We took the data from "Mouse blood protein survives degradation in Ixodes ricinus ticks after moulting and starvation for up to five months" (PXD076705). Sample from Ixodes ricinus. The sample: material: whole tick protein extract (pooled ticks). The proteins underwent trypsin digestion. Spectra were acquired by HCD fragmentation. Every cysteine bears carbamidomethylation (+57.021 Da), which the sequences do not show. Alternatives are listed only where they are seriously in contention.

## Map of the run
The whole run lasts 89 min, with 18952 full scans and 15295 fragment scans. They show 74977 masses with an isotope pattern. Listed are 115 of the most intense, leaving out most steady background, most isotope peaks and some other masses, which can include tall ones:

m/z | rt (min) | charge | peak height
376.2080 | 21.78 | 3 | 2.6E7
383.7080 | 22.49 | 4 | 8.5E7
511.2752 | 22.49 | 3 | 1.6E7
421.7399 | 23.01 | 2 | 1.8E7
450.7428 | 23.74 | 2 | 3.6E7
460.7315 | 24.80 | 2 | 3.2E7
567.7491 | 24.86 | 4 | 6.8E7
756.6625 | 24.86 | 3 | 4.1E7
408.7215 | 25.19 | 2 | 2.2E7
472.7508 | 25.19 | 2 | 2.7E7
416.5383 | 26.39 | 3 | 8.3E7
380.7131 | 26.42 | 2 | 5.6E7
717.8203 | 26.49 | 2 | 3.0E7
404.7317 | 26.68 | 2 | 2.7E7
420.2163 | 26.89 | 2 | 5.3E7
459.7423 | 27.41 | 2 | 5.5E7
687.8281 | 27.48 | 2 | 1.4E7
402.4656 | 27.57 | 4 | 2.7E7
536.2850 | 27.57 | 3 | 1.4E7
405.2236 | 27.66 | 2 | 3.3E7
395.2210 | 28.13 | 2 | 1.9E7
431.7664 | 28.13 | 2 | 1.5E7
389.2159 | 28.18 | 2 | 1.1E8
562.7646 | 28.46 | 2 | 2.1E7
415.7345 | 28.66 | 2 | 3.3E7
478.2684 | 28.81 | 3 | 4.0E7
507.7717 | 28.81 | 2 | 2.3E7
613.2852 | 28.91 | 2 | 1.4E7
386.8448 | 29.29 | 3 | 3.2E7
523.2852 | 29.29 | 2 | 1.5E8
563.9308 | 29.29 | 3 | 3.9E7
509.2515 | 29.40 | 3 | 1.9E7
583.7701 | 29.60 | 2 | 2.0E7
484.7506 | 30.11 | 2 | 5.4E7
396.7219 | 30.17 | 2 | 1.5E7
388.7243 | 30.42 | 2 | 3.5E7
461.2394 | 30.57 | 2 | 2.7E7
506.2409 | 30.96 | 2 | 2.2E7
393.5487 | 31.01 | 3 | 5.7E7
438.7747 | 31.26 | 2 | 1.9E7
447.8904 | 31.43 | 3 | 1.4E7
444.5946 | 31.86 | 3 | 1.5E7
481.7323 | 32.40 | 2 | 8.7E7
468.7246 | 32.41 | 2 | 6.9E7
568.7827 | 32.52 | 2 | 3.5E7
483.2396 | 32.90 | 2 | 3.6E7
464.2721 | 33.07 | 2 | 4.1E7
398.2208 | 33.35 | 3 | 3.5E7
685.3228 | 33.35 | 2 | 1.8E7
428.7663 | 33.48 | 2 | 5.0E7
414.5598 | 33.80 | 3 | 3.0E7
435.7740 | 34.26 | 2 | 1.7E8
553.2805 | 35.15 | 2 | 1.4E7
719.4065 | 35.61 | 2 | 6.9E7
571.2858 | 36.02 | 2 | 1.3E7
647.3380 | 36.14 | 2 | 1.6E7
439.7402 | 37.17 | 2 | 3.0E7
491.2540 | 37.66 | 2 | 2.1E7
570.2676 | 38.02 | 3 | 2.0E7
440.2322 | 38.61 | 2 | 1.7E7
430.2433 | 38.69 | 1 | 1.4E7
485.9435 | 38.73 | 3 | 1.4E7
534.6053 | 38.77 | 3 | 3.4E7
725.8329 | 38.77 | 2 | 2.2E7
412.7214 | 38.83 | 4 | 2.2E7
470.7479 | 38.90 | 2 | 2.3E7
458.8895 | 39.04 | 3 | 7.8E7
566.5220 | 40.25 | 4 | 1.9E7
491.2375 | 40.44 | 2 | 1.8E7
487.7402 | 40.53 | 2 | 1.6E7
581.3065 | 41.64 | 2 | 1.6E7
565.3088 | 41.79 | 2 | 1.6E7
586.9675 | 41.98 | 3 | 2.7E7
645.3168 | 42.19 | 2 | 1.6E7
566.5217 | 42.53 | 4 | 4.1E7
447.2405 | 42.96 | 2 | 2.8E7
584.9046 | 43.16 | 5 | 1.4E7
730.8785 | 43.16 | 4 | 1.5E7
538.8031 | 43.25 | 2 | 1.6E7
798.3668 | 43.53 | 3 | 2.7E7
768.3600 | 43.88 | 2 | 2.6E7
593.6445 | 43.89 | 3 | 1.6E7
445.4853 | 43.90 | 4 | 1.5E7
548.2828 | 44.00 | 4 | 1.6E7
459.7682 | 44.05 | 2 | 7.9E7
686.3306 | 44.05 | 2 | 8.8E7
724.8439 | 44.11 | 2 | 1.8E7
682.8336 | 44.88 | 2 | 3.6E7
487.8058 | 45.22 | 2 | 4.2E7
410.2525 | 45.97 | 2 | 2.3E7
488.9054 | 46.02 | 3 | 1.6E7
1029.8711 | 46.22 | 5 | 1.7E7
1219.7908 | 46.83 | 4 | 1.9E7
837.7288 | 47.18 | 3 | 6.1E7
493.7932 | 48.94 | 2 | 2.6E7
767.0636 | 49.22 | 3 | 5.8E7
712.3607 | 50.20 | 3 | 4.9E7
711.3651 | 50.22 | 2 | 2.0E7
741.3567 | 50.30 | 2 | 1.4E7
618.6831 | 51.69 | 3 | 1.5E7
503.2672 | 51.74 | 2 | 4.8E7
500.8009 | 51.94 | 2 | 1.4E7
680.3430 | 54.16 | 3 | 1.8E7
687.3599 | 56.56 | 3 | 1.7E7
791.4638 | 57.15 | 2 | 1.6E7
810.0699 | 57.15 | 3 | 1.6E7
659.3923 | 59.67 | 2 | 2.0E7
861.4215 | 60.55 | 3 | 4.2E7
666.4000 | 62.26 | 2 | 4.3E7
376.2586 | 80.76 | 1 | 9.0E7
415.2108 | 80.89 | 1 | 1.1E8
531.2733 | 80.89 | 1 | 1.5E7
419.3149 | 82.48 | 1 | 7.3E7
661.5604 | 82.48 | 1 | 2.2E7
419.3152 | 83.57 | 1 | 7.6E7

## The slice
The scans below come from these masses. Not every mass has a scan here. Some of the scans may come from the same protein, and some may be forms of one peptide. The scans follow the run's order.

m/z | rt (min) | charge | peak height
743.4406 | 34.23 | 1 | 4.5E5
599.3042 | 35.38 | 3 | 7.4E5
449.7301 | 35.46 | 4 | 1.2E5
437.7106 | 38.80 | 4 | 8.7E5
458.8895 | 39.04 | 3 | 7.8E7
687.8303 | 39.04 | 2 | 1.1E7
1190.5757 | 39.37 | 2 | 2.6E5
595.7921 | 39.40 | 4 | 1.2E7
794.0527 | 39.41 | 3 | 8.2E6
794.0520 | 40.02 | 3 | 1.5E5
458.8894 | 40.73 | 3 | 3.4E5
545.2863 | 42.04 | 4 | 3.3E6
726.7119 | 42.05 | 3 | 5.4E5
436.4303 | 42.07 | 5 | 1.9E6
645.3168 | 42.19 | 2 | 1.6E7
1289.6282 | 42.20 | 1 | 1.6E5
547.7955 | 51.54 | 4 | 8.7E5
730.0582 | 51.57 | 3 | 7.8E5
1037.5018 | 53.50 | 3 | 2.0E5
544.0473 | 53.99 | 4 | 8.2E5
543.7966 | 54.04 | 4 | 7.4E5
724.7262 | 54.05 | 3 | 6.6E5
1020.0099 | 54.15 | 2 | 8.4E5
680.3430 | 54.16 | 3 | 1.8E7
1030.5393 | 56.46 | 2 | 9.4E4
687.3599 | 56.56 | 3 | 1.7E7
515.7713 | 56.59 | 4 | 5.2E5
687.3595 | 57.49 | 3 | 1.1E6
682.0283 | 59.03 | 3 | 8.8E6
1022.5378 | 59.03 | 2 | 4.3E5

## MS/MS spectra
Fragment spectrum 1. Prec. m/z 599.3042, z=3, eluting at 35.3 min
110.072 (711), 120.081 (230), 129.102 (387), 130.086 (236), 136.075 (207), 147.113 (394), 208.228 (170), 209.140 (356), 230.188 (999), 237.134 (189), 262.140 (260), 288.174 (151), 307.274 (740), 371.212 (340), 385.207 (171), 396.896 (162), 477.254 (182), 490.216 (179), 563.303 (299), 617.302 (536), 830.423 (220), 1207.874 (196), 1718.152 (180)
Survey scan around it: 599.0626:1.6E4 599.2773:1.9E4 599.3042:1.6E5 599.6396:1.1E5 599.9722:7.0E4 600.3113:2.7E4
Labelled peaks: 147.113 y1 +K; 262.140 y2 +D; 563.303 y5 +LST; 237.134 b2 +HV; 385.207 b6 2+; 617.302 b10 2+; 129.102 y1-H2O; 130.086 y1-NH3; 477.254 b8-H2O 2+; 209.140 a2; 110.072 imm H; 120.081 imm F; 136.075 imm Y
Sequence: HVNRYVTTFDLSTDK
Estimated probability: 90%
Alternative assignments: none in contention
Source protein: Putative vitellogenin-2 (V5GJN1)

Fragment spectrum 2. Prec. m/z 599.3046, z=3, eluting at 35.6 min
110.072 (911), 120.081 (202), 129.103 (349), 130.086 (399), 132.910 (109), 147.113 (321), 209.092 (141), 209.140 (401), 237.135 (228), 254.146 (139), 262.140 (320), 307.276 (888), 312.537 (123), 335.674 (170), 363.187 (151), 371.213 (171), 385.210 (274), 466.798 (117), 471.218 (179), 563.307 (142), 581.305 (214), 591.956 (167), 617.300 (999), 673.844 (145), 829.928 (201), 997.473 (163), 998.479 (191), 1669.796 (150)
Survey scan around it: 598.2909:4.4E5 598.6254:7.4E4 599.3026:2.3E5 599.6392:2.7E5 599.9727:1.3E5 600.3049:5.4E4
The same precursor as scan 1 and at about the same time. The peaks in common include that scan's b2, b6 2+, b10 2+, y1, y2 and y5.
Labelled peaks: 147.113 y1 +K; 262.140 y2 +D; 363.187 y3 +T; 563.307 y5 +LS; 829.928 y14 2+; 237.135 b2 +HV; 254.146 b4 2+ +NR; 335.674 b5 2+ +Y; 385.210 b6 2+ +V; 617.300 b10 2+; 673.844 b11 2+ +L; 129.103 y1-H2O; 130.086 y1-NH3; 209.140 a2; 110.072 imm H; 120.081 imm F
Sequence: HVNRYVTTFDLSTDK
Estimated probability: 99%
Alternative assignments: none in contention
Source protein: Putative vitellogenin-2 (V5GJN1)

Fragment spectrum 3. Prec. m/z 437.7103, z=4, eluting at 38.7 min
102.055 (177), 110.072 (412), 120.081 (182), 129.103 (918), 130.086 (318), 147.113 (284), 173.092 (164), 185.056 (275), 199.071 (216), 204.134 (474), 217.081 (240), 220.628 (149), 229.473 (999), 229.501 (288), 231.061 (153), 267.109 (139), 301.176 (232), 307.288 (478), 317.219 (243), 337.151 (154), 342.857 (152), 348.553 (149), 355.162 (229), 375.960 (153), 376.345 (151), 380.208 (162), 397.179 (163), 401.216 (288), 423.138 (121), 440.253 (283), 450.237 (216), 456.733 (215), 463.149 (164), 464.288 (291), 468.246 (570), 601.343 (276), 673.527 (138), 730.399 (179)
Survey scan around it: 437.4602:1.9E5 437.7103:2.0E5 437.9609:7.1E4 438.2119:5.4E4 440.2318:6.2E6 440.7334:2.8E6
Labelled peaks: 147.113 y1 +K; 204.134 y2 +G; 317.219 y3 +L; 464.288 y4 +F; 601.343 y5 +H; 301.176 y5 2+; 401.216 y7 2+ +AE; 129.103 y1-H2O; 130.086 y1-NH3; 456.733 y8-H2O 2+; 355.162 b3-H2O; 468.246 b4-H2O; 102.055 a1; 217.081 a2; 231.061 DD internal; 267.109 EH internal; 110.072 imm H; 120.081 imm F
Sequence: EDKLTDDEAEHFLGK as its M+1 isotope
Estimated probability: 99%
Alternative assignments: none in contention
Source protein: Putative vitellogenin-2 (V5GJN1)

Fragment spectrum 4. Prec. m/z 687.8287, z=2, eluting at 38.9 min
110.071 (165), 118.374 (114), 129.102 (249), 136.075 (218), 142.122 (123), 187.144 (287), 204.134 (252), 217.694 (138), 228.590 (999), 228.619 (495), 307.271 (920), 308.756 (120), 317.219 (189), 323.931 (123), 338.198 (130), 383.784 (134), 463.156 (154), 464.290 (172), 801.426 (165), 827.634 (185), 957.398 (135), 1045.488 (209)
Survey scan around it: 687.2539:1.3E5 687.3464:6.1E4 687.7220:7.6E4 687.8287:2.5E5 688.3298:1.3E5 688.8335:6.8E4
Labelled peaks: 204.134 y2 +GK; 317.219 y3 +L; 464.290 y4 +F; 801.426 y7 +AEH; 1045.488 y9 +DE; 129.102 y1-H2O; 187.144 a2; 110.071 imm H
Sequence: LTDDEAEHFLGK
Estimated probability: 90%
Alternative assignments: none in contention
Source protein: Putative vitellogenin-2 (V5GJN1)

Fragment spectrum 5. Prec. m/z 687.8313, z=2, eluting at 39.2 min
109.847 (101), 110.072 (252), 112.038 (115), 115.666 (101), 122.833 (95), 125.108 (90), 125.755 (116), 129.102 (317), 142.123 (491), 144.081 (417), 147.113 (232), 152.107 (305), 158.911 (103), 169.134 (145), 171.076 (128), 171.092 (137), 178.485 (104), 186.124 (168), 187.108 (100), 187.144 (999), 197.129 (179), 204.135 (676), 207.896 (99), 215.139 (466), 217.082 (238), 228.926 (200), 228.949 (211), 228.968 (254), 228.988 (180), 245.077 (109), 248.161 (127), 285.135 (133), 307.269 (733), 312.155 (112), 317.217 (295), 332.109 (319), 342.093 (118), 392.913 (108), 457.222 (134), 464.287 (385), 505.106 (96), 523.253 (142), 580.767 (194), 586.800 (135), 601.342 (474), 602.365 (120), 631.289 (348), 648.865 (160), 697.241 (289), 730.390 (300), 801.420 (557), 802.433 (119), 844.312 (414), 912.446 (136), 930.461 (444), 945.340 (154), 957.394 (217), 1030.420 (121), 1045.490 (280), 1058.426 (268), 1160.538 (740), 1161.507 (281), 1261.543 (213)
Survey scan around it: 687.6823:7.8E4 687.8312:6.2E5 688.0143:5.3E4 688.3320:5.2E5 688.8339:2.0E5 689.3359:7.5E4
Same precursor as scan 4 and at about the same time. Recurring here: that scan's y2, y3, y4, y7 and y9.
Labelled peaks: 147.113 y1 +K; 204.135 y2 +G; 317.217 y3 +L; 464.287 y4 +F; 601.342 y5 +H; 730.390 y6 +E; 801.420 y7 +A; 930.461 y8 +E; 1045.490 y9 +D; 523.253 y9 2+; 1160.538 y10 +D; 580.767 y10 2+; 631.289 y11 2+ +T; 215.139 b2 +LT; 1058.426 b9; 129.102 y1-H2O; 186.124 y2-H2O; 187.108 y2-NH3; 912.446 y8-H2O; 457.222 y8-NH3 2+; 197.129 b2-H2O; 312.155 b3-H2O; 187.144 a2; 217.082 TD internal; 245.077 DE internal; 285.135 HF internal; 332.109 TDD internal; 110.072 imm H
Sequence: LTDDEAEHFLGK
Estimated probability: 99%
Alternative assignments: none in contention
Source protein: Putative vitellogenin-2 (V5GJN1)

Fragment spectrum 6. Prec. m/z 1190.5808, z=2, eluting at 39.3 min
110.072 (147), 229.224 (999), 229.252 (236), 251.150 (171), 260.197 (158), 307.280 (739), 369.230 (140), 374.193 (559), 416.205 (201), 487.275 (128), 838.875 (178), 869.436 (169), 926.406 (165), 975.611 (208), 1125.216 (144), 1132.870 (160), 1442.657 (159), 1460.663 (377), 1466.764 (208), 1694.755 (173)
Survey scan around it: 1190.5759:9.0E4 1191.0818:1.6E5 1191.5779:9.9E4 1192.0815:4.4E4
Labelled peaks: 260.197 y2 +LK; 1460.663 y13; 1694.755 y15 +SF; 374.193 b3 +VHH; 487.275 b4 +I; 838.875 b15 2+; 1442.657 y13-H2O; 110.072 imm H
Sequence: VHHIAQSFPQSDEAESLDELK
Estimated probability: 90%
Alternative assignments: none in contention
Source protein: Putative vitellogenin-2 (V5GJN1)

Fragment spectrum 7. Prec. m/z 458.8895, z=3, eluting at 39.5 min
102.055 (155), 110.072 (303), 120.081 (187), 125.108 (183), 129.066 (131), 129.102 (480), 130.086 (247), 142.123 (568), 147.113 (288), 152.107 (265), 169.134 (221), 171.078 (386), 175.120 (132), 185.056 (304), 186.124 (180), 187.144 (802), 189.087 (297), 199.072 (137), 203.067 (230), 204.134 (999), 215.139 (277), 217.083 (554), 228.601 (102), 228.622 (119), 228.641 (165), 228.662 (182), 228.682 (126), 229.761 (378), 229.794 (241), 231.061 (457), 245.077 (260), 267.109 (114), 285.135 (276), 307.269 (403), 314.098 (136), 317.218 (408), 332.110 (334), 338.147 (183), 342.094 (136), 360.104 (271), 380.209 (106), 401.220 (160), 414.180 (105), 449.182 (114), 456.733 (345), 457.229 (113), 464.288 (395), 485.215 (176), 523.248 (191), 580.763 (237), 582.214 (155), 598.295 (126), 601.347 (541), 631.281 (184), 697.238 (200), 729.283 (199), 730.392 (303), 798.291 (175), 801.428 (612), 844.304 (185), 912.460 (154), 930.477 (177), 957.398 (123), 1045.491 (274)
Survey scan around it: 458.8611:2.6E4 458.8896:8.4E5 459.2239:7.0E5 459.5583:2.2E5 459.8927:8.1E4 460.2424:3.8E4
The same neutral mass as scan 5, at another charge and at about the same time. The peaks in common include scan 5's y5, y6, y7, y8, y9, y9 2+, y10 2+ and y11 2+.
Labelled peaks: 147.113 y1 +K; 204.134 y2 +G; 317.218 y3 +L; 464.288 y4 +F; 601.347 y5 +H; 730.392 y6 +E; 801.428 y7 +A; 401.220 y7 2+; 930.477 y8 +E; 1045.491 y9 +D; 523.248 y9 2+; 580.763 y10 2+ +D; 631.281 y11 2+ +T; 215.139 b2 +LT; 129.102 y1-H2O; 130.086 y1-NH3; 186.124 y2-H2O; 912.460 y8-H2O; 456.733 y8-H2O 2+; 457.229 y8-NH3 2+; 187.144 a2; 189.087 TD-CO internal; 199.072 TD-H2O internal; 203.067 DD-CO internal; 217.083 TD internal; 231.061 DD internal; 245.077 DE internal; 267.109 EH internal; 285.135 HF internal; 314.098 TDD-H2O internal; 332.110 TDD internal; 338.147 AEH internal; 342.094 DDE-H2O internal; 360.104 DDE internal; 414.180 EHF internal; 485.215 AEHF internal; 102.055 imm E; 110.072 imm H; 120.081 imm F
Sequence: LTDDEAEHFLGK
Estimated probability: 99%
Alternative assignments: none in contention
Source protein: Putative vitellogenin-2 (V5GJN1)

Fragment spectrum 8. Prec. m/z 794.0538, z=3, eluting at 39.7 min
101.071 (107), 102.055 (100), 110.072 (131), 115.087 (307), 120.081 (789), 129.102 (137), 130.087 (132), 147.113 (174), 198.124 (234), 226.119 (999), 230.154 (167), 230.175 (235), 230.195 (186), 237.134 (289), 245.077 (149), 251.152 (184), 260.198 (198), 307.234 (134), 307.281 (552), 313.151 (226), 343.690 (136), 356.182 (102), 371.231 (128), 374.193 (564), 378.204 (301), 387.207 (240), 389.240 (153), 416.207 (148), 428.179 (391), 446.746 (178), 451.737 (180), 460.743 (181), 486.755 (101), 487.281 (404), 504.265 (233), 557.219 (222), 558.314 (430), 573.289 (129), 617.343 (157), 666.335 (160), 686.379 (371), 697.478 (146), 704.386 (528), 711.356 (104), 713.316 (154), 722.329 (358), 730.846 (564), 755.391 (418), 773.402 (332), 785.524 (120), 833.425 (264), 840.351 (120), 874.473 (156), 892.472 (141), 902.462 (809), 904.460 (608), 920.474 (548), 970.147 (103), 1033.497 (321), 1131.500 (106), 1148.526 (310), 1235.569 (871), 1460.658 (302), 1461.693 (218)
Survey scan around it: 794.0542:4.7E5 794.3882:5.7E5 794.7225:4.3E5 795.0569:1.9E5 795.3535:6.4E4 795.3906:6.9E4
Same neutral mass as scan 6, at another charge and at about the same time. The peaks in common include that scan's b3, b4, y2 and y13.
Labelled peaks: 147.113 y1 +K; 260.198 y2 +L; 389.240 y3 +E; 504.265 y4 +D; 617.343 y5 +L; 704.386 y6 +S; 833.425 y7 +E; 904.460 y8 +A; 1033.497 y9 +E; 1148.526 y10 +D; 1235.569 y11 +S; 1460.658 y13 +PQ; 730.846 y13 2+; 237.134 b2 +VH; 374.193 b3 +H; 487.281 b4 +I; 558.314 b5 +A; 686.379 b6 +Q; 343.690 b6 2+; 773.402 b7 +S; 387.207 b7 2+; 920.474 b8 +F; 460.743 b8 2+; 573.289 b10 2+ +PQ; 129.102 y1-H2O; 130.087 y1-NH3; 371.231 y3-H2O; 1131.500 y10-NH3; 722.329 y13-NH3 2+; 356.182 b3-H2O; 755.391 b7-H2O; 378.204 b7-H2O 2+; 902.462 b8-H2O; 451.737 b8-H2O 2+; 892.472 a8; 198.124 PQ-CO internal; 226.119 PQ internal; 245.077 DE internal; 251.152 HI internal; 313.151 PQS internal; 428.179 PQSD internal; 557.219 PQSDE internal; 101.071 imm Q; 102.055 imm E; 110.072 imm H; 120.081 imm F
Sequence: VHHIAQSFPQSDEAESLDELK
Estimated probability: 99%
Alternative assignments: none in contention
Source protein: Putative vitellogenin-2 (V5GJN1)

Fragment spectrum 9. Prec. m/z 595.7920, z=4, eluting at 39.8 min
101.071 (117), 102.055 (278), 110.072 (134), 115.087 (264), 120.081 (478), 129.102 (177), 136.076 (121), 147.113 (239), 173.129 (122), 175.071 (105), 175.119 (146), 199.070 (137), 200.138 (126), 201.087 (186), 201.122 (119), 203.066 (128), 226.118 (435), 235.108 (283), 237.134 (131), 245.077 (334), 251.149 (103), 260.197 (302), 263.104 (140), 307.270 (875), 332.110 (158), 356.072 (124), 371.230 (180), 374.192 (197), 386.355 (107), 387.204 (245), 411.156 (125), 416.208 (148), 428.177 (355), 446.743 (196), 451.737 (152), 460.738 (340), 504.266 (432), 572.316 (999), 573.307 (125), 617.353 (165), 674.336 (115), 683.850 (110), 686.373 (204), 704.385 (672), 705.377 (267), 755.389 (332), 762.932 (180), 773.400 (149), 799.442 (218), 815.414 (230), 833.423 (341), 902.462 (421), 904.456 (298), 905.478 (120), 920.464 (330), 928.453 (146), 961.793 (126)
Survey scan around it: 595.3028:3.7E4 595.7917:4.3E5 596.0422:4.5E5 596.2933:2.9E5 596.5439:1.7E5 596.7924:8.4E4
Same neutral mass as scan 8, at another charge and at about the same time. Recurring here: that scan's b8 2+, y1, y2, y4, y5, y6, y7 and y8.
Labelled peaks: 147.113 y1 +K; 260.197 y2 +L; 504.266 y4 +DE; 617.353 y5 +L; 704.385 y6 +S; 833.423 y7 +E; 904.456 y8 +A; 237.134 b2 +VH; 374.192 b3 +H; 686.373 b6 +IAQ; 773.400 b7 +S; 387.204 b7 2+; 920.464 b8 +F; 460.738 b8 2+; 573.307 b10 2+ +PQ; 674.336 b12 2+ +SD; 129.102 y1-H2O; 371.230 y3-H2O; 815.414 y7-H2O; 755.389 b7-H2O; 902.462 b8-H2O; 451.737 b8-H2O 2+; 173.129 SL-CO internal; 175.071 SD-CO internal; 201.087 EA internal; 201.122 SL internal; 203.066 SD internal; 226.118 PQ internal; 235.108 SF internal; 245.077 DE internal; 251.149 HI internal; 332.110 SDE internal; 428.177 PQSD internal; 101.071 imm Q; 102.055 imm E; 110.072 imm H; 120.081 imm F
Sequence: VHHIAQSFPQSDEAESLDELK
Estimated probability: 99%
Alternative assignments: none in contention
Source protein: Putative vitellogenin-2 (V5GJN1)

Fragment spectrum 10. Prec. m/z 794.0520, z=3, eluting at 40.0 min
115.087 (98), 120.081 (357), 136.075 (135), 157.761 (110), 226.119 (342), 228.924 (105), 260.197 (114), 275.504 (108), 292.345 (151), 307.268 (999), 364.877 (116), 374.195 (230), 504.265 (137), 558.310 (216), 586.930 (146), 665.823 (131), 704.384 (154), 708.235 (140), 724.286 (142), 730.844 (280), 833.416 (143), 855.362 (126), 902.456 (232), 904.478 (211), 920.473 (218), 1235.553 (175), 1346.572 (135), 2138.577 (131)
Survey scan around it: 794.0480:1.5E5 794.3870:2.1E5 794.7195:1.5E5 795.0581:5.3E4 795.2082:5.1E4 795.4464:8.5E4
Same neutral mass as scan 9, at another charge and at about the same time. Shared peaks include scan 9's b3, b8, y2, y4, y6 and y7.
Labelled peaks: 260.197 y2 +LK; 504.265 y4 +DE; 704.384 y6 +SL; 833.416 y7 +E; 904.478 y8 +A; 1235.553 y11 +SDE; 730.844 y13 2+ +PQ; 374.195 b3 +VHH; 558.310 b5 +IA; 920.473 b8 +QSF; 1346.572 y12-NH3; 902.456 b8-H2O; 665.823 b12-NH3 2+; 226.119 PQ internal; 120.081 imm F
Sequence: VHHIAQSFPQSDEAESLDELK
Estimated probability: 90%
Alternative assignments: none in contention
Source protein: Putative vitellogenin-2 (V5GJN1)

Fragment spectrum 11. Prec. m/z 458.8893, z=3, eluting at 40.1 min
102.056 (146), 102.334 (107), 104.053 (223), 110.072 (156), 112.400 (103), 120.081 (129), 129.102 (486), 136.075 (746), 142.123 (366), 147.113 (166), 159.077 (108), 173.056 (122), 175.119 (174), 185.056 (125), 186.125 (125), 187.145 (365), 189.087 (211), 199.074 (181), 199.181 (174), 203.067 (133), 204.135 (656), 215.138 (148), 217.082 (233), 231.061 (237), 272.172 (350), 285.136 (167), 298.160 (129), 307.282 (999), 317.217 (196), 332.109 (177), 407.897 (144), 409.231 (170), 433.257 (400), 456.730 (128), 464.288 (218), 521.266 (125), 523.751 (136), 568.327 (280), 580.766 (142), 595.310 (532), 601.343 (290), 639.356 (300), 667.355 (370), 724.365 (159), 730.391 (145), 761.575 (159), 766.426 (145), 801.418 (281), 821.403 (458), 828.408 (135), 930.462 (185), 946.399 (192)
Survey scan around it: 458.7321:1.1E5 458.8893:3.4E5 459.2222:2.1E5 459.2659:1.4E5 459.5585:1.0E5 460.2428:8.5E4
Same precursor as scan 7. The peaks in common include that scan's y2, y3, y4, y5, y6, y7, y8 and y10 2+.
Labelled peaks: 147.113 y1 +K; 204.135 y2 +G; 317.217 y3 +L; 464.288 y4 +F; 601.343 y5 +H; 730.391 y6 +E; 801.418 y7 +A; 930.462 y8 +E; 580.766 y10 2+ +DD; 215.138 b2 +LT; 129.102 y1-H2O; 186.125 y2-H2O; 456.730 y8-H2O 2+; 187.145 a2; 332.109 TDD internal; 102.056 imm E; 110.072 imm H; 120.081 imm F
Sequence: LTDDEAEHFLGK
Estimated probability: 99%
Alternative assignments: none in contention
Source protein: Putative vitellogenin-2 (V5GJN1)

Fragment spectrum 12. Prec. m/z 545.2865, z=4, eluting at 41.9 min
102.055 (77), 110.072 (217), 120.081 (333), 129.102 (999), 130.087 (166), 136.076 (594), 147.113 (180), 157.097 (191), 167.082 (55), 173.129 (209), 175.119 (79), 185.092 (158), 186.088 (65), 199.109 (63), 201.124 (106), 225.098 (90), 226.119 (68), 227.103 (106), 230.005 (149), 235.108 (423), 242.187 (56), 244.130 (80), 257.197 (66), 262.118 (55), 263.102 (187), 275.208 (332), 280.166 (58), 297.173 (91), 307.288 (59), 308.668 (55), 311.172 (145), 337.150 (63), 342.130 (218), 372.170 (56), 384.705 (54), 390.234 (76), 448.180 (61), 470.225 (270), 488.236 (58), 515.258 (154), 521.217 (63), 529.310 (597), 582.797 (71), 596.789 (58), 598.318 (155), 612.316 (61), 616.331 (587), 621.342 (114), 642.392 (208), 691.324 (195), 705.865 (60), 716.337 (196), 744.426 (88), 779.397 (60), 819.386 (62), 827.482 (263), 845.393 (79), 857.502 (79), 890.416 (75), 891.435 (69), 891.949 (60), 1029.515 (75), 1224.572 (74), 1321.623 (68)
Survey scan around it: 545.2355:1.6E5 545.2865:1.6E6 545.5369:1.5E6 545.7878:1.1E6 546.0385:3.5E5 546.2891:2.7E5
Labelled peaks: 147.113 y1 +K; 275.208 y2 +K; 390.234 y3 +D; 616.331 y5 +PE; 308.668 y5 2+; 744.426 y6 +K; 857.502 y7 +I; 705.865 y11 2+; 779.397 y12 2+ +F; 891.435 y14 2+ +SH; 185.092 b2 +PS; 621.342 b6; 311.172 b6 2+; 384.705 b7 2+ +F; 1029.515 b9 +FN; 515.258 b9 2+; 596.789 b10 2+ +Y; 1321.623 b11 +E; 129.102 y1-H2O; 130.087 y1-NH3; 257.197 y2-H2O; 598.318 y5-H2O; 167.082 b2-H2O; 280.166 b3-H2O; 157.097 a2; 173.129 SI-CO internal; 199.109 PE-CO internal; 201.124 SI internal; 225.098 SH internal; 227.103 PE internal; 242.187 IK internal; 244.130 DK internal; 262.118 FN internal; 342.130 PED internal; 470.225 KPED internal; 102.055 imm E; 110.072 imm H; 120.081 imm F; 136.076 imm Y
Sequence: PSIVSHFFNYEIKPEDKK
Estimated probability: 99%
Alternative assignments: none in contention
Source protein: Putative vitellogenin-2 (V5GJN1)

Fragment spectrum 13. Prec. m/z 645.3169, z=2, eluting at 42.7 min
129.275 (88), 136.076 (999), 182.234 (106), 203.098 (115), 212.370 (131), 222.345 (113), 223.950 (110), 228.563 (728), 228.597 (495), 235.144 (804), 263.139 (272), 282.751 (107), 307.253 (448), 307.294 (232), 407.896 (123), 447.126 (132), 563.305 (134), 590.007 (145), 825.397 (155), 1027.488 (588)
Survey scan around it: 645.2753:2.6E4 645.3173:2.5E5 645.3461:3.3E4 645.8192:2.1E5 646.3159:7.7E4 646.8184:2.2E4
Labelled peaks: 563.305 y5; 825.397 y7 +FD; 1027.488 y9 +TT; 263.139 b2 +YV; 235.144 a2; 136.076 imm Y
Sequence: YVTTFDLSTDK
Estimated probability: 90%
Alternative assignments: none in contention
Source protein: Putative vitellogenin-2 (V5GJN1)

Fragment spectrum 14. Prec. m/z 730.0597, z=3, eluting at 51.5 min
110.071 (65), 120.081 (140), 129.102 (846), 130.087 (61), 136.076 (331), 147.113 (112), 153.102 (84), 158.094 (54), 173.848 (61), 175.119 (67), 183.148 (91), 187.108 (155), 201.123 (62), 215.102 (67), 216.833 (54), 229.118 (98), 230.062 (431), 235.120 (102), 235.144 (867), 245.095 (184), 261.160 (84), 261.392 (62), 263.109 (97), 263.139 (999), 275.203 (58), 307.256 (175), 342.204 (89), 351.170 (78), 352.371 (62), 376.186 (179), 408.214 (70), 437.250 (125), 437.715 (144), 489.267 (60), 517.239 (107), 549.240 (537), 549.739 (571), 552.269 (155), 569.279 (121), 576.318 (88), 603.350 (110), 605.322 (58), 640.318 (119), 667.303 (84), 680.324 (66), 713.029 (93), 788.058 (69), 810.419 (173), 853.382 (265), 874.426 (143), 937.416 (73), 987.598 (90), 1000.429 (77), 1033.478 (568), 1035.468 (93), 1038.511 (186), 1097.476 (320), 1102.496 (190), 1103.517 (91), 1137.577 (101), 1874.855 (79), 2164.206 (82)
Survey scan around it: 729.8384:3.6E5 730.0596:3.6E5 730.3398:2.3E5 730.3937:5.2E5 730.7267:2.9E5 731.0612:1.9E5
Labelled peaks: 147.113 y1 +K; 351.170 y3 +GM[Oxidation]; 569.279 y5 +AF; 640.318 y6 +A; 874.426 y8 +PH; 437.715 y8 2+; 1102.496 y11 +GGN; 680.324 y14 2+ +SAV; 603.350 b5; 987.598 b9; 129.102 y1-H2O; 130.087 y1-NH3; 576.318 y6-CH4SO; 1038.511 y11-CH4SO; 1137.577 y12-CH4SO; 110.071 imm H; 120.081 imm F
Sequence: KVFLDLLSAVGGNPHAAFGM[Oxidation]K
Estimated probability: 90%
Alternative assignments: none in contention
Source protein: Putative vitellogenin-2 (V5GJN1)

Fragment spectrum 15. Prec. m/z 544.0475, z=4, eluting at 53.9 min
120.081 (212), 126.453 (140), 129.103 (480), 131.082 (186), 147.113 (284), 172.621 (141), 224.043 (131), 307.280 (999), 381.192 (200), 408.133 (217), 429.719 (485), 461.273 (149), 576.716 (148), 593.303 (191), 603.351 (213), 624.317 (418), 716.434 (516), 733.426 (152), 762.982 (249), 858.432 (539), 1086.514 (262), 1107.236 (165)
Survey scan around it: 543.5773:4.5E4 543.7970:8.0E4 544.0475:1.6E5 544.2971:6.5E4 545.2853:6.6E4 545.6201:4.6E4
Labelled peaks: 147.113 y1 +K; 624.317 y6; 381.192 y7 2+ +H; 858.432 y8 +P; 429.719 y8 2+; 1086.514 y11 +GGN; 603.351 b5; 716.434 b6 +L; 129.103 y1-H2O; 120.081 imm F
Sequence: KVFLDLLSAVGGNPHAAFGMK as its M+1 isotope
Estimated probability: 90%
Alternative assignments: none in contention
Source protein: Putative vitellogenin-2 (V5GJN1)

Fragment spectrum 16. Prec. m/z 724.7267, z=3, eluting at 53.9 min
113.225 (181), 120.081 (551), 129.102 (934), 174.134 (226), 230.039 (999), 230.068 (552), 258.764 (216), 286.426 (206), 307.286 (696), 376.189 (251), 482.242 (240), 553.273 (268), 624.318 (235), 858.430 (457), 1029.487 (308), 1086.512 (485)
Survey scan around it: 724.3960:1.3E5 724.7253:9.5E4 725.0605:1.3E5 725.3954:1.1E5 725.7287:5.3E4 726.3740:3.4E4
Relative to scan 14, this peptide measures about 16.00 Da lighter. Moved by the same mass: that scan's y5 to 553.273, y6 to 624.318, y8 to 858.430, y11 to 1086.512.
Labelled peaks: 482.242 y4; 553.273 y5 +A; 624.318 y6 +A; 858.430 y8 +PH; 1029.487 y10 +GN; 1086.512 y11 +G; 129.102 y1-H2O; 120.081 imm F
Sequence: KVFLDLLSAVGGNPHAAFGMK
Estimated probability: 90%
Alternative assignments: none in contention
Source protein: Putative vitellogenin-2 (V5GJN1)

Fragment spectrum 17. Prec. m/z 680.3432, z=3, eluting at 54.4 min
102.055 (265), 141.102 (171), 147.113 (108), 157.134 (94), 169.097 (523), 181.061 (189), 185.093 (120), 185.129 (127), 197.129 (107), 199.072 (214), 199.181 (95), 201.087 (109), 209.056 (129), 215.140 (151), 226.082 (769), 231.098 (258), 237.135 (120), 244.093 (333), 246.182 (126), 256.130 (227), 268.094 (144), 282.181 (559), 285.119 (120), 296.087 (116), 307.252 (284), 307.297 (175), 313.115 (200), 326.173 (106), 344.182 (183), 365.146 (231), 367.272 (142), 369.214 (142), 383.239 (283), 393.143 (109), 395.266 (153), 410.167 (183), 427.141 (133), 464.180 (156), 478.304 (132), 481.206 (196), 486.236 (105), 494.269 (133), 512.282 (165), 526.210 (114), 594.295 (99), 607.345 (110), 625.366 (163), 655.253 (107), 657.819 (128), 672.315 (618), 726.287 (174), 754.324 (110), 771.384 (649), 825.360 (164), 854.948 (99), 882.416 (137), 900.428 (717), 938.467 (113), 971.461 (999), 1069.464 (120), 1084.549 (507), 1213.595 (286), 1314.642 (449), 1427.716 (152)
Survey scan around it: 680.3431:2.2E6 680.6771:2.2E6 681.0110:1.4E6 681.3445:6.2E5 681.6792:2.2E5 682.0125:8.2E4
Labelled peaks: 147.113 y1 +K; 246.182 y2 +V; 383.239 y3 +H; 512.282 y4 +E; 672.315 y5 +C; 771.384 y6 +V; 900.428 y7 +E; 971.461 y8 +A; 486.236 y8 2+; 1084.549 y9 +L; 1213.595 y10 +E; 1314.642 y11 +T; 657.819 y11 2+; 1427.716 y12 +L; 854.948 y15 2+ +PAL; 244.093 b2 +EN; 494.269 y4-H2O; 882.416 y7-H2O; 226.082 b2-H2O; 313.115 b3-H2O; 410.167 b4-H2O; 481.206 b5-H2O; 594.295 b6-H2O; 102.055 a1; 141.102 PA-CO internal; 157.134 AL-CO internal; 169.097 PA internal; 185.093 SP internal; 185.129 AL internal; 197.129 LT-H2O internal; 201.087 AE internal; 215.140 LT internal; 231.098 TE internal; 237.135 HV internal; 256.130 SPA internal; 282.181 PAL internal; 326.173 LTE-H2O internal; 344.182 LTE internal; 369.214 SPAL internal; 395.266 PALL internal; 427.141 CEH internal; 526.210 VCEH internal
Sequence: ENSPALLTELAEVCEHVK
Estimated probability: 99%
Alternative assignments: none in contention
Source protein: Putative vitellogenin-2 (V5GJN1)

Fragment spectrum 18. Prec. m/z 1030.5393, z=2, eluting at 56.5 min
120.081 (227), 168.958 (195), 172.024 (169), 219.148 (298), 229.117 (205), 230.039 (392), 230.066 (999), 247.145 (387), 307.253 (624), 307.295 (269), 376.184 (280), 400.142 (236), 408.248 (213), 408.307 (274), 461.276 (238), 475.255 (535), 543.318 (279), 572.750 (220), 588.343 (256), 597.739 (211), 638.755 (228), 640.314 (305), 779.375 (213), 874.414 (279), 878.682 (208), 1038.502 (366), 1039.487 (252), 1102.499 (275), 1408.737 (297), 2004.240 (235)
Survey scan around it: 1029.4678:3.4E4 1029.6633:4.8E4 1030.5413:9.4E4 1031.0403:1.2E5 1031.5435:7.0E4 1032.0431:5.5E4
Relative to scan 14, this peptide measures about 128.09 Da lighter. Recurring here: that scan's y6, y8 and y11. Shifted by that mass: scan 14's b5 to 475.255 (b4 here).
Labelled peaks: 640.314 y6; 874.414 y8 +PH; 1102.499 y11 +GGN; 247.145 b2 +VF; 475.255 b4 +LD; 588.343 b5 +L; 1408.737 y15-CH4SO; 219.148 a2; 376.184 FLD internal; 120.081 imm F
Sequence: VFLDLLSAVGGNPHAAFGM[Oxidation]K
Estimated probability: 90%
Alternative assignments: none in contention
Source protein: Putative vitellogenin-2 (V5GJN1)

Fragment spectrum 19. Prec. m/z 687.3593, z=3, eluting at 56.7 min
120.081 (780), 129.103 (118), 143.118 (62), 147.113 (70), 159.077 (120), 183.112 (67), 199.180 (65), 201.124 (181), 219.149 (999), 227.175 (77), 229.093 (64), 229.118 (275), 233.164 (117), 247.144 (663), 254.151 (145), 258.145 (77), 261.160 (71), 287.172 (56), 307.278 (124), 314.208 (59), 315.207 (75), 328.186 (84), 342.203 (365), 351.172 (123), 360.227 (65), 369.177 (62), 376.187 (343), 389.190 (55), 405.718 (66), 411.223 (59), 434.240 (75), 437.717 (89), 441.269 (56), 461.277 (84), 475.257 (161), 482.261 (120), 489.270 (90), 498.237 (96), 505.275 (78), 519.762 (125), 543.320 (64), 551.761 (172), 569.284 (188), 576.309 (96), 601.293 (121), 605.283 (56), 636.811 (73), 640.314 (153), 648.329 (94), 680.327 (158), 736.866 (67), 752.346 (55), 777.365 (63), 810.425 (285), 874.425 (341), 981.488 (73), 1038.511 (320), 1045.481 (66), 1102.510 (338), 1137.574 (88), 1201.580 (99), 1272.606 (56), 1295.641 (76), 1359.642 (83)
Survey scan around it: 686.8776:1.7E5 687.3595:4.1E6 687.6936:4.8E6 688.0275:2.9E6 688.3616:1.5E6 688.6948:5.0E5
Same neutral mass as scan 18, in a different charge state and at about the same time. Recurring here: scan 18's b2, b4, y6, y8 and y11.
Labelled peaks: 147.113 y1 +K; 351.172 y3 +GM[Oxidation]; 498.237 y4 +F; 640.314 y6 +AA; 777.365 y7 +H; 389.190 y7 2+; 874.425 y8 +P; 437.717 y8 2+; 1045.481 y10 +GN; 1102.510 y11 +G; 551.761 y11 2+; 1201.580 y12 +V; 601.293 y12 2+; 1272.606 y13 +A; 636.811 y13 2+; 1359.642 y14 +S; 680.327 y14 2+; 736.866 y15 2+ +L; 247.144 b2 +VF; 360.227 b3 +L; 475.257 b4 +D; 129.103 y1-H2O; 287.172 y3-CH4SO; 434.240 y4-CH4SO; 505.275 y5-CH4SO; 810.425 y8-CH4SO; 405.718 y8-CH4SO 2+; 981.488 y10-CH4SO; 1038.511 y11-CH4SO; 519.762 y11-CH4SO 2+; 1137.574 y12-CH4SO; 1295.641 y14-CH4SO; 648.329 y14-CH4SO 2+; 219.149 a2; 159.077 SA internal; 183.112 LS-H2O internal; 199.180 LL-CO internal; 201.124 LS internal; 227.175 LL internal; 229.093 GGN internal; 229.118 LD internal; 233.164 FL-CO internal; 258.145 SAV internal; 261.160 FL internal; 314.208 LLS internal; 342.203 LDL internal; 376.187 FLD internal; 489.270 FLDL internal; 120.081 imm F
Sequence: VFLDLLSAVGGNPHAAFGM[Oxidation]K
Estimated probability: 99%
Alternative assignments: none in contention
Source protein: Putative vitellogenin-2 (V5GJN1)

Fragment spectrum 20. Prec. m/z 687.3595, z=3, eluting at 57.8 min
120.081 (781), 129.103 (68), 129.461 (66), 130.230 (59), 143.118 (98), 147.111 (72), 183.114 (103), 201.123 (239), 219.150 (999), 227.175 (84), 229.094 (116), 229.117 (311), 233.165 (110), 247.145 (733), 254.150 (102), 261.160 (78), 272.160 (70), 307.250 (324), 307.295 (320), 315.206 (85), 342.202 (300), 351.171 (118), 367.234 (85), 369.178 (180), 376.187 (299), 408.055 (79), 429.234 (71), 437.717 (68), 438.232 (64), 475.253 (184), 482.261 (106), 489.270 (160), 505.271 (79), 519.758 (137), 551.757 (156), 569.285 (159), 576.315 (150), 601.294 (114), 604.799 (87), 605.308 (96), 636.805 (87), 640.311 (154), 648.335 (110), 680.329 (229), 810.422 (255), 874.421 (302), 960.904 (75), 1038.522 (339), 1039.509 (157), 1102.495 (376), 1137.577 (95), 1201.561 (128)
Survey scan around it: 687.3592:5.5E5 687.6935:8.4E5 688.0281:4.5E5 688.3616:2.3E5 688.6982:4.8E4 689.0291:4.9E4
Same precursor as scan 19. Shared peaks include that scan's y8, y8 2+, y11, y11 2+, y12, y12 2+, y13 2+ and y14 2+.
Labelled peaks: 147.111 y1 +K; 351.171 y3 +GM[Oxidation]; 569.285 y5 +AF; 640.311 y6 +A; 874.421 y8 +PH; 437.717 y8 2+; 1102.495 y11 +GGN; 551.757 y11 2+; 1201.561 y12 +V; 601.294 y12 2+; 636.805 y13 2+ +A; 680.329 y14 2+ +S; 605.308 y18 3+; 247.145 b2 +VF; 475.253 b4 +LD; 129.103 y1-H2O; 576.315 y6-CH4SO; 810.422 y8-CH4SO; 519.758 y11-CH4SO 2+; 1137.577 y12-CH4SO; 219.150 a2; 183.114 LS-H2O internal; 201.123 LS internal; 227.175 LL internal; 229.094 GGN internal; 229.117 LD internal; 233.165 FL-CO internal; 254.150 LSA-H2O internal; 261.160 FL internal; 272.160 LSA internal; 342.202 LDL internal; 376.187 FLD internal; 429.234 DLLS internal; 489.270 FLDL internal; 120.081 imm F
Sequence: VFLDLLSAVGGNPHAAFGM[Oxidation]K
Estimated probability: 99%
Alternative assignments: none in contention
Source protein: Putative vitellogenin-2 (V5GJN1)

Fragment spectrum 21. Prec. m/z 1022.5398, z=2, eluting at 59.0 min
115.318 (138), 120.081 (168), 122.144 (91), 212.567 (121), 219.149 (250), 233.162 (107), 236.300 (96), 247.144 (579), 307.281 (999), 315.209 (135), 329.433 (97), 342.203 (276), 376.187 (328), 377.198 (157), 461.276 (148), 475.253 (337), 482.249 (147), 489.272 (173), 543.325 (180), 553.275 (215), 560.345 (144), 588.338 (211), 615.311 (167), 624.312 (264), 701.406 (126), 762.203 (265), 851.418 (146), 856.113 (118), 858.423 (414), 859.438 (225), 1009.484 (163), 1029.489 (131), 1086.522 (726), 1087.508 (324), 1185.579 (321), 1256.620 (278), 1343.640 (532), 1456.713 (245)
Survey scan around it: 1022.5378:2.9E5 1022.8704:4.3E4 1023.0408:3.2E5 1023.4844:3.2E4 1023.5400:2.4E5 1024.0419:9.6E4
Compared with scan 19, this peptide measures about 15.99 Da lighter. The peaks in common include that scan's b2 and b4. Moved by the same mass: scan 19's y4 to 482.249, y6 to 624.312, y8 to 858.423, y10 to 1029.489, y11 to 1086.522.
Labelled peaks: 482.249 y4; 553.275 y5 +A; 624.312 y6 +A; 858.423 y8 +PH; 1029.489 y10 +GN; 1086.522 y11 +G; 1185.579 y12 +V; 1256.620 y13 +A; 1343.640 y14 +S; 1456.713 y15 +L; 247.144 b2 +VF; 475.253 b4 +LD; 588.338 b5 +L; 219.149 a2; 560.345 a5; 342.203 LDL internal; 376.187 FLD internal; 489.272 FLDL internal; 120.081 imm F
Sequence: VFLDLLSAVGGNPHAAFGMK
Estimated probability: 99%
Alternative assignments: none in contention
Source protein: Putative vitellogenin-2 (V5GJN1)

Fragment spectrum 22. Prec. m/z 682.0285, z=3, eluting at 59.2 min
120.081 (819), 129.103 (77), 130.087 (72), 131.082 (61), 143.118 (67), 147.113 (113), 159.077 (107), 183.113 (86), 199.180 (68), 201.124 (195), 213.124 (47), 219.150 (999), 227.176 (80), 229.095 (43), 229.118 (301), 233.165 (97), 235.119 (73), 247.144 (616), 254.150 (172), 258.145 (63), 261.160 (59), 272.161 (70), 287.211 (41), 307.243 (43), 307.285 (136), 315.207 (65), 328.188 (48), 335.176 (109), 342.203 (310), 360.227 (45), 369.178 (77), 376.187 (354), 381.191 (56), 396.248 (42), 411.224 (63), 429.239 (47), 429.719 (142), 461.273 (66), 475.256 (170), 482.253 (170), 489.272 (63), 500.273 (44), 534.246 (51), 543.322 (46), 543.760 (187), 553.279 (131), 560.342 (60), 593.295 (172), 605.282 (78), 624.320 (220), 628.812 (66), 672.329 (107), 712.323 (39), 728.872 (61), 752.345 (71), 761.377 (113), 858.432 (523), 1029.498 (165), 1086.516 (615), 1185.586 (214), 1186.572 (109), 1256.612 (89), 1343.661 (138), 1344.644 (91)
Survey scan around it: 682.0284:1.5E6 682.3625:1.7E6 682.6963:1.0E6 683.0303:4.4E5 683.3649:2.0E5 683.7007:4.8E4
Same neutral mass as scan 21, in a different charge state and at about the same time. The peaks in common include that scan's y5, y6, y8, y10, y11, y12, y13 and y14.
Labelled peaks: 147.113 y1 +K; 335.176 y3 +GM; 553.279 y5 +AF; 624.320 y6 +A; 761.377 y7 +H; 381.191 y7 2+; 858.432 y8 +P; 429.719 y8 2+; 1029.498 y10 +GN; 1086.516 y11 +G; 543.760 y11 2+; 1185.586 y12 +V; 593.295 y12 2+; 1256.612 y13 +A; 628.812 y13 2+; 1343.661 y14 +S; 672.329 y14 2+; 728.872 y15 2+ +L; 247.144 b2 +VF; 360.227 b3 +L; 475.256 b4 +D; 129.103 y1-H2O; 130.087 y1-NH3; 219.150 a2; 131.082 SA-CO internal; 159.077 SA internal; 183.113 LS-H2O internal; 199.180 LL-CO internal; 201.124 LS internal; 227.176 LL internal; 229.095 GGN internal; 229.118 LD internal; 233.165 FL-CO internal; 235.119 PH internal; 254.150 LSA-H2O internal; 258.145 SAV internal; 261.160 FL internal; 272.161 LSA internal; 342.203 LDL internal; 376.187 FLD internal; 489.272 FLDL internal; 120.081 imm F
Sequence: VFLDLLSAVGGNPHAAFGMK
Estimated probability: 99%
Alternative assignments: none in contention
Source protein: Putative vitellogenin-2 (V5GJN1)

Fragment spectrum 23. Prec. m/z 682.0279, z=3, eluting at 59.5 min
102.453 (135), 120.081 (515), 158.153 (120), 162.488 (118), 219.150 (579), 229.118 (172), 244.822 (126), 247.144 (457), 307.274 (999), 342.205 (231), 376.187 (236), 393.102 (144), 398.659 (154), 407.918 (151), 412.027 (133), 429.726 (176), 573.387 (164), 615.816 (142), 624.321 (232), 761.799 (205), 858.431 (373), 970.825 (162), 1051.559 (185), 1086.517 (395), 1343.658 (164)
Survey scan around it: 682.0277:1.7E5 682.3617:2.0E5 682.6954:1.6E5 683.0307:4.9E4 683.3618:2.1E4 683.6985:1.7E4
The same precursor as scan 22 and at about the same time. The peaks in common include that scan's b2, y6, y8, y11 and y14.
Labelled peaks: 624.321 y6; 858.431 y8 +PH; 1086.517 y11 +GGN; 1343.658 y14 +SAV; 247.144 b2 +VF; 219.150 a2; 229.118 LD internal; 342.205 LDL internal; 376.187 FLD internal; 120.081 imm F
Sequence: VFLDLLSAVGGNPHAAFGMK
Estimated probability: 90%
Alternative assignments: none in contention
Source protein: Putative vitellogenin-2 (V5GJN1)

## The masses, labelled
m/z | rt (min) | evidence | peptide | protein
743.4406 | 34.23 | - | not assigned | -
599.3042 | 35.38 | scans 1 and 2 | HVNRYVTTFDLSTDK | Putative vitellogenin-2 (V5GJN1)
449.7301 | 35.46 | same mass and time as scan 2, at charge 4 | HVNRYVTTFDLSTDK | Putative vitellogenin-2 (V5GJN1)
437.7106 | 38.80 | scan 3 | EDKLTDDEAEHFLGK as its M+1 isotope | Putative vitellogenin-2 (V5GJN1)
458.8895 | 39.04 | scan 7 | LTDDEAEHFLGK | Putative vitellogenin-2 (V5GJN1)
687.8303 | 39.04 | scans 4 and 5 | LTDDEAEHFLGK | Putative vitellogenin-2 (V5GJN1)
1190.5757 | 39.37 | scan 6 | VHHIAQSFPQSDEAESLDELK | Putative vitellogenin-2 (V5GJN1)
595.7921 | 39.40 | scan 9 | VHHIAQSFPQSDEAESLDELK | Putative vitellogenin-2 (V5GJN1)
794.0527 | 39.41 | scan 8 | VHHIAQSFPQSDEAESLDELK | Putative vitellogenin-2 (V5GJN1)
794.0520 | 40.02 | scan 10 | VHHIAQSFPQSDEAESLDELK | Putative vitellogenin-2 (V5GJN1)
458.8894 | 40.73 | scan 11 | LTDDEAEHFLGK | Putative vitellogenin-2 (V5GJN1)
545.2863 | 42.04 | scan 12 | PSIVSHFFNYEIKPEDKK | Putative vitellogenin-2 (V5GJN1)
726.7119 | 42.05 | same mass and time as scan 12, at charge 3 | PSIVSHFFNYEIKPEDKK | Putative vitellogenin-2 (V5GJN1)
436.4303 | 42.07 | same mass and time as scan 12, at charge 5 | PSIVSHFFNYEIKPEDKK | Putative vitellogenin-2 (V5GJN1)
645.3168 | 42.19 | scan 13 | YVTTFDLSTDK | Putative vitellogenin-2 (V5GJN1)
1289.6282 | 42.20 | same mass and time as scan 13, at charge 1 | YVTTFDLSTDK | Putative vitellogenin-2 (V5GJN1)
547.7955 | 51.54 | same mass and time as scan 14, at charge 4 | KVFLDLLSAVGGNPHAAFGM[Oxidation]K | Putative vitellogenin-2 (V5GJN1)
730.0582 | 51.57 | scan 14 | KVFLDLLSAVGGNPHAAFGM[Oxidation]K | Putative vitellogenin-2 (V5GJN1)
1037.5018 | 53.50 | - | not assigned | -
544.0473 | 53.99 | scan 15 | KVFLDLLSAVGGNPHAAFGMK as its M+1 isotope | Putative vitellogenin-2 (V5GJN1)
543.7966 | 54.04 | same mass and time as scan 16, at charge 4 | KVFLDLLSAVGGNPHAAFGMK | Putative vitellogenin-2 (V5GJN1)
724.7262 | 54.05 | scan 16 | KVFLDLLSAVGGNPHAAFGMK | Putative vitellogenin-2 (V5GJN1)
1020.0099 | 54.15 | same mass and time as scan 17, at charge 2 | ENSPALLTELAEVCEHVK | Putative vitellogenin-2 (V5GJN1)
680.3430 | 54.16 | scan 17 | ENSPALLTELAEVCEHVK | Putative vitellogenin-2 (V5GJN1)
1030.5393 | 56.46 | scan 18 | VFLDLLSAVGGNPHAAFGM[Oxidation]K | Putative vitellogenin-2 (V5GJN1)
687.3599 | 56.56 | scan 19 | VFLDLLSAVGGNPHAAFGM[Oxidation]K | Putative vitellogenin-2 (V5GJN1)
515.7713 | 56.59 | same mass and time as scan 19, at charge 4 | VFLDLLSAVGGNPHAAFGM[Oxidation]K | Putative vitellogenin-2 (V5GJN1)
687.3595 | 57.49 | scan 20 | VFLDLLSAVGGNPHAAFGM[Oxidation]K | Putative vitellogenin-2 (V5GJN1)
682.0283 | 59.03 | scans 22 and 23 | VFLDLLSAVGGNPHAAFGMK | Putative vitellogenin-2 (V5GJN1)
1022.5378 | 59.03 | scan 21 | VFLDLLSAVGGNPHAAFGMK | Putative vitellogenin-2 (V5GJN1)

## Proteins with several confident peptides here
- Scans 1, 2, 3, 4, 5, 6, 7, 8, 9, 10, 11, 12, 13, 14, 15, 16, 17, 18, 19, 20, 21, 22 and 23: 9 peptides of Putative vitellogenin-2 (V5GJN1). These scans cover residues 281-316, 385-405, 409-423, 430-447 and 485-502 of its 1537 residues.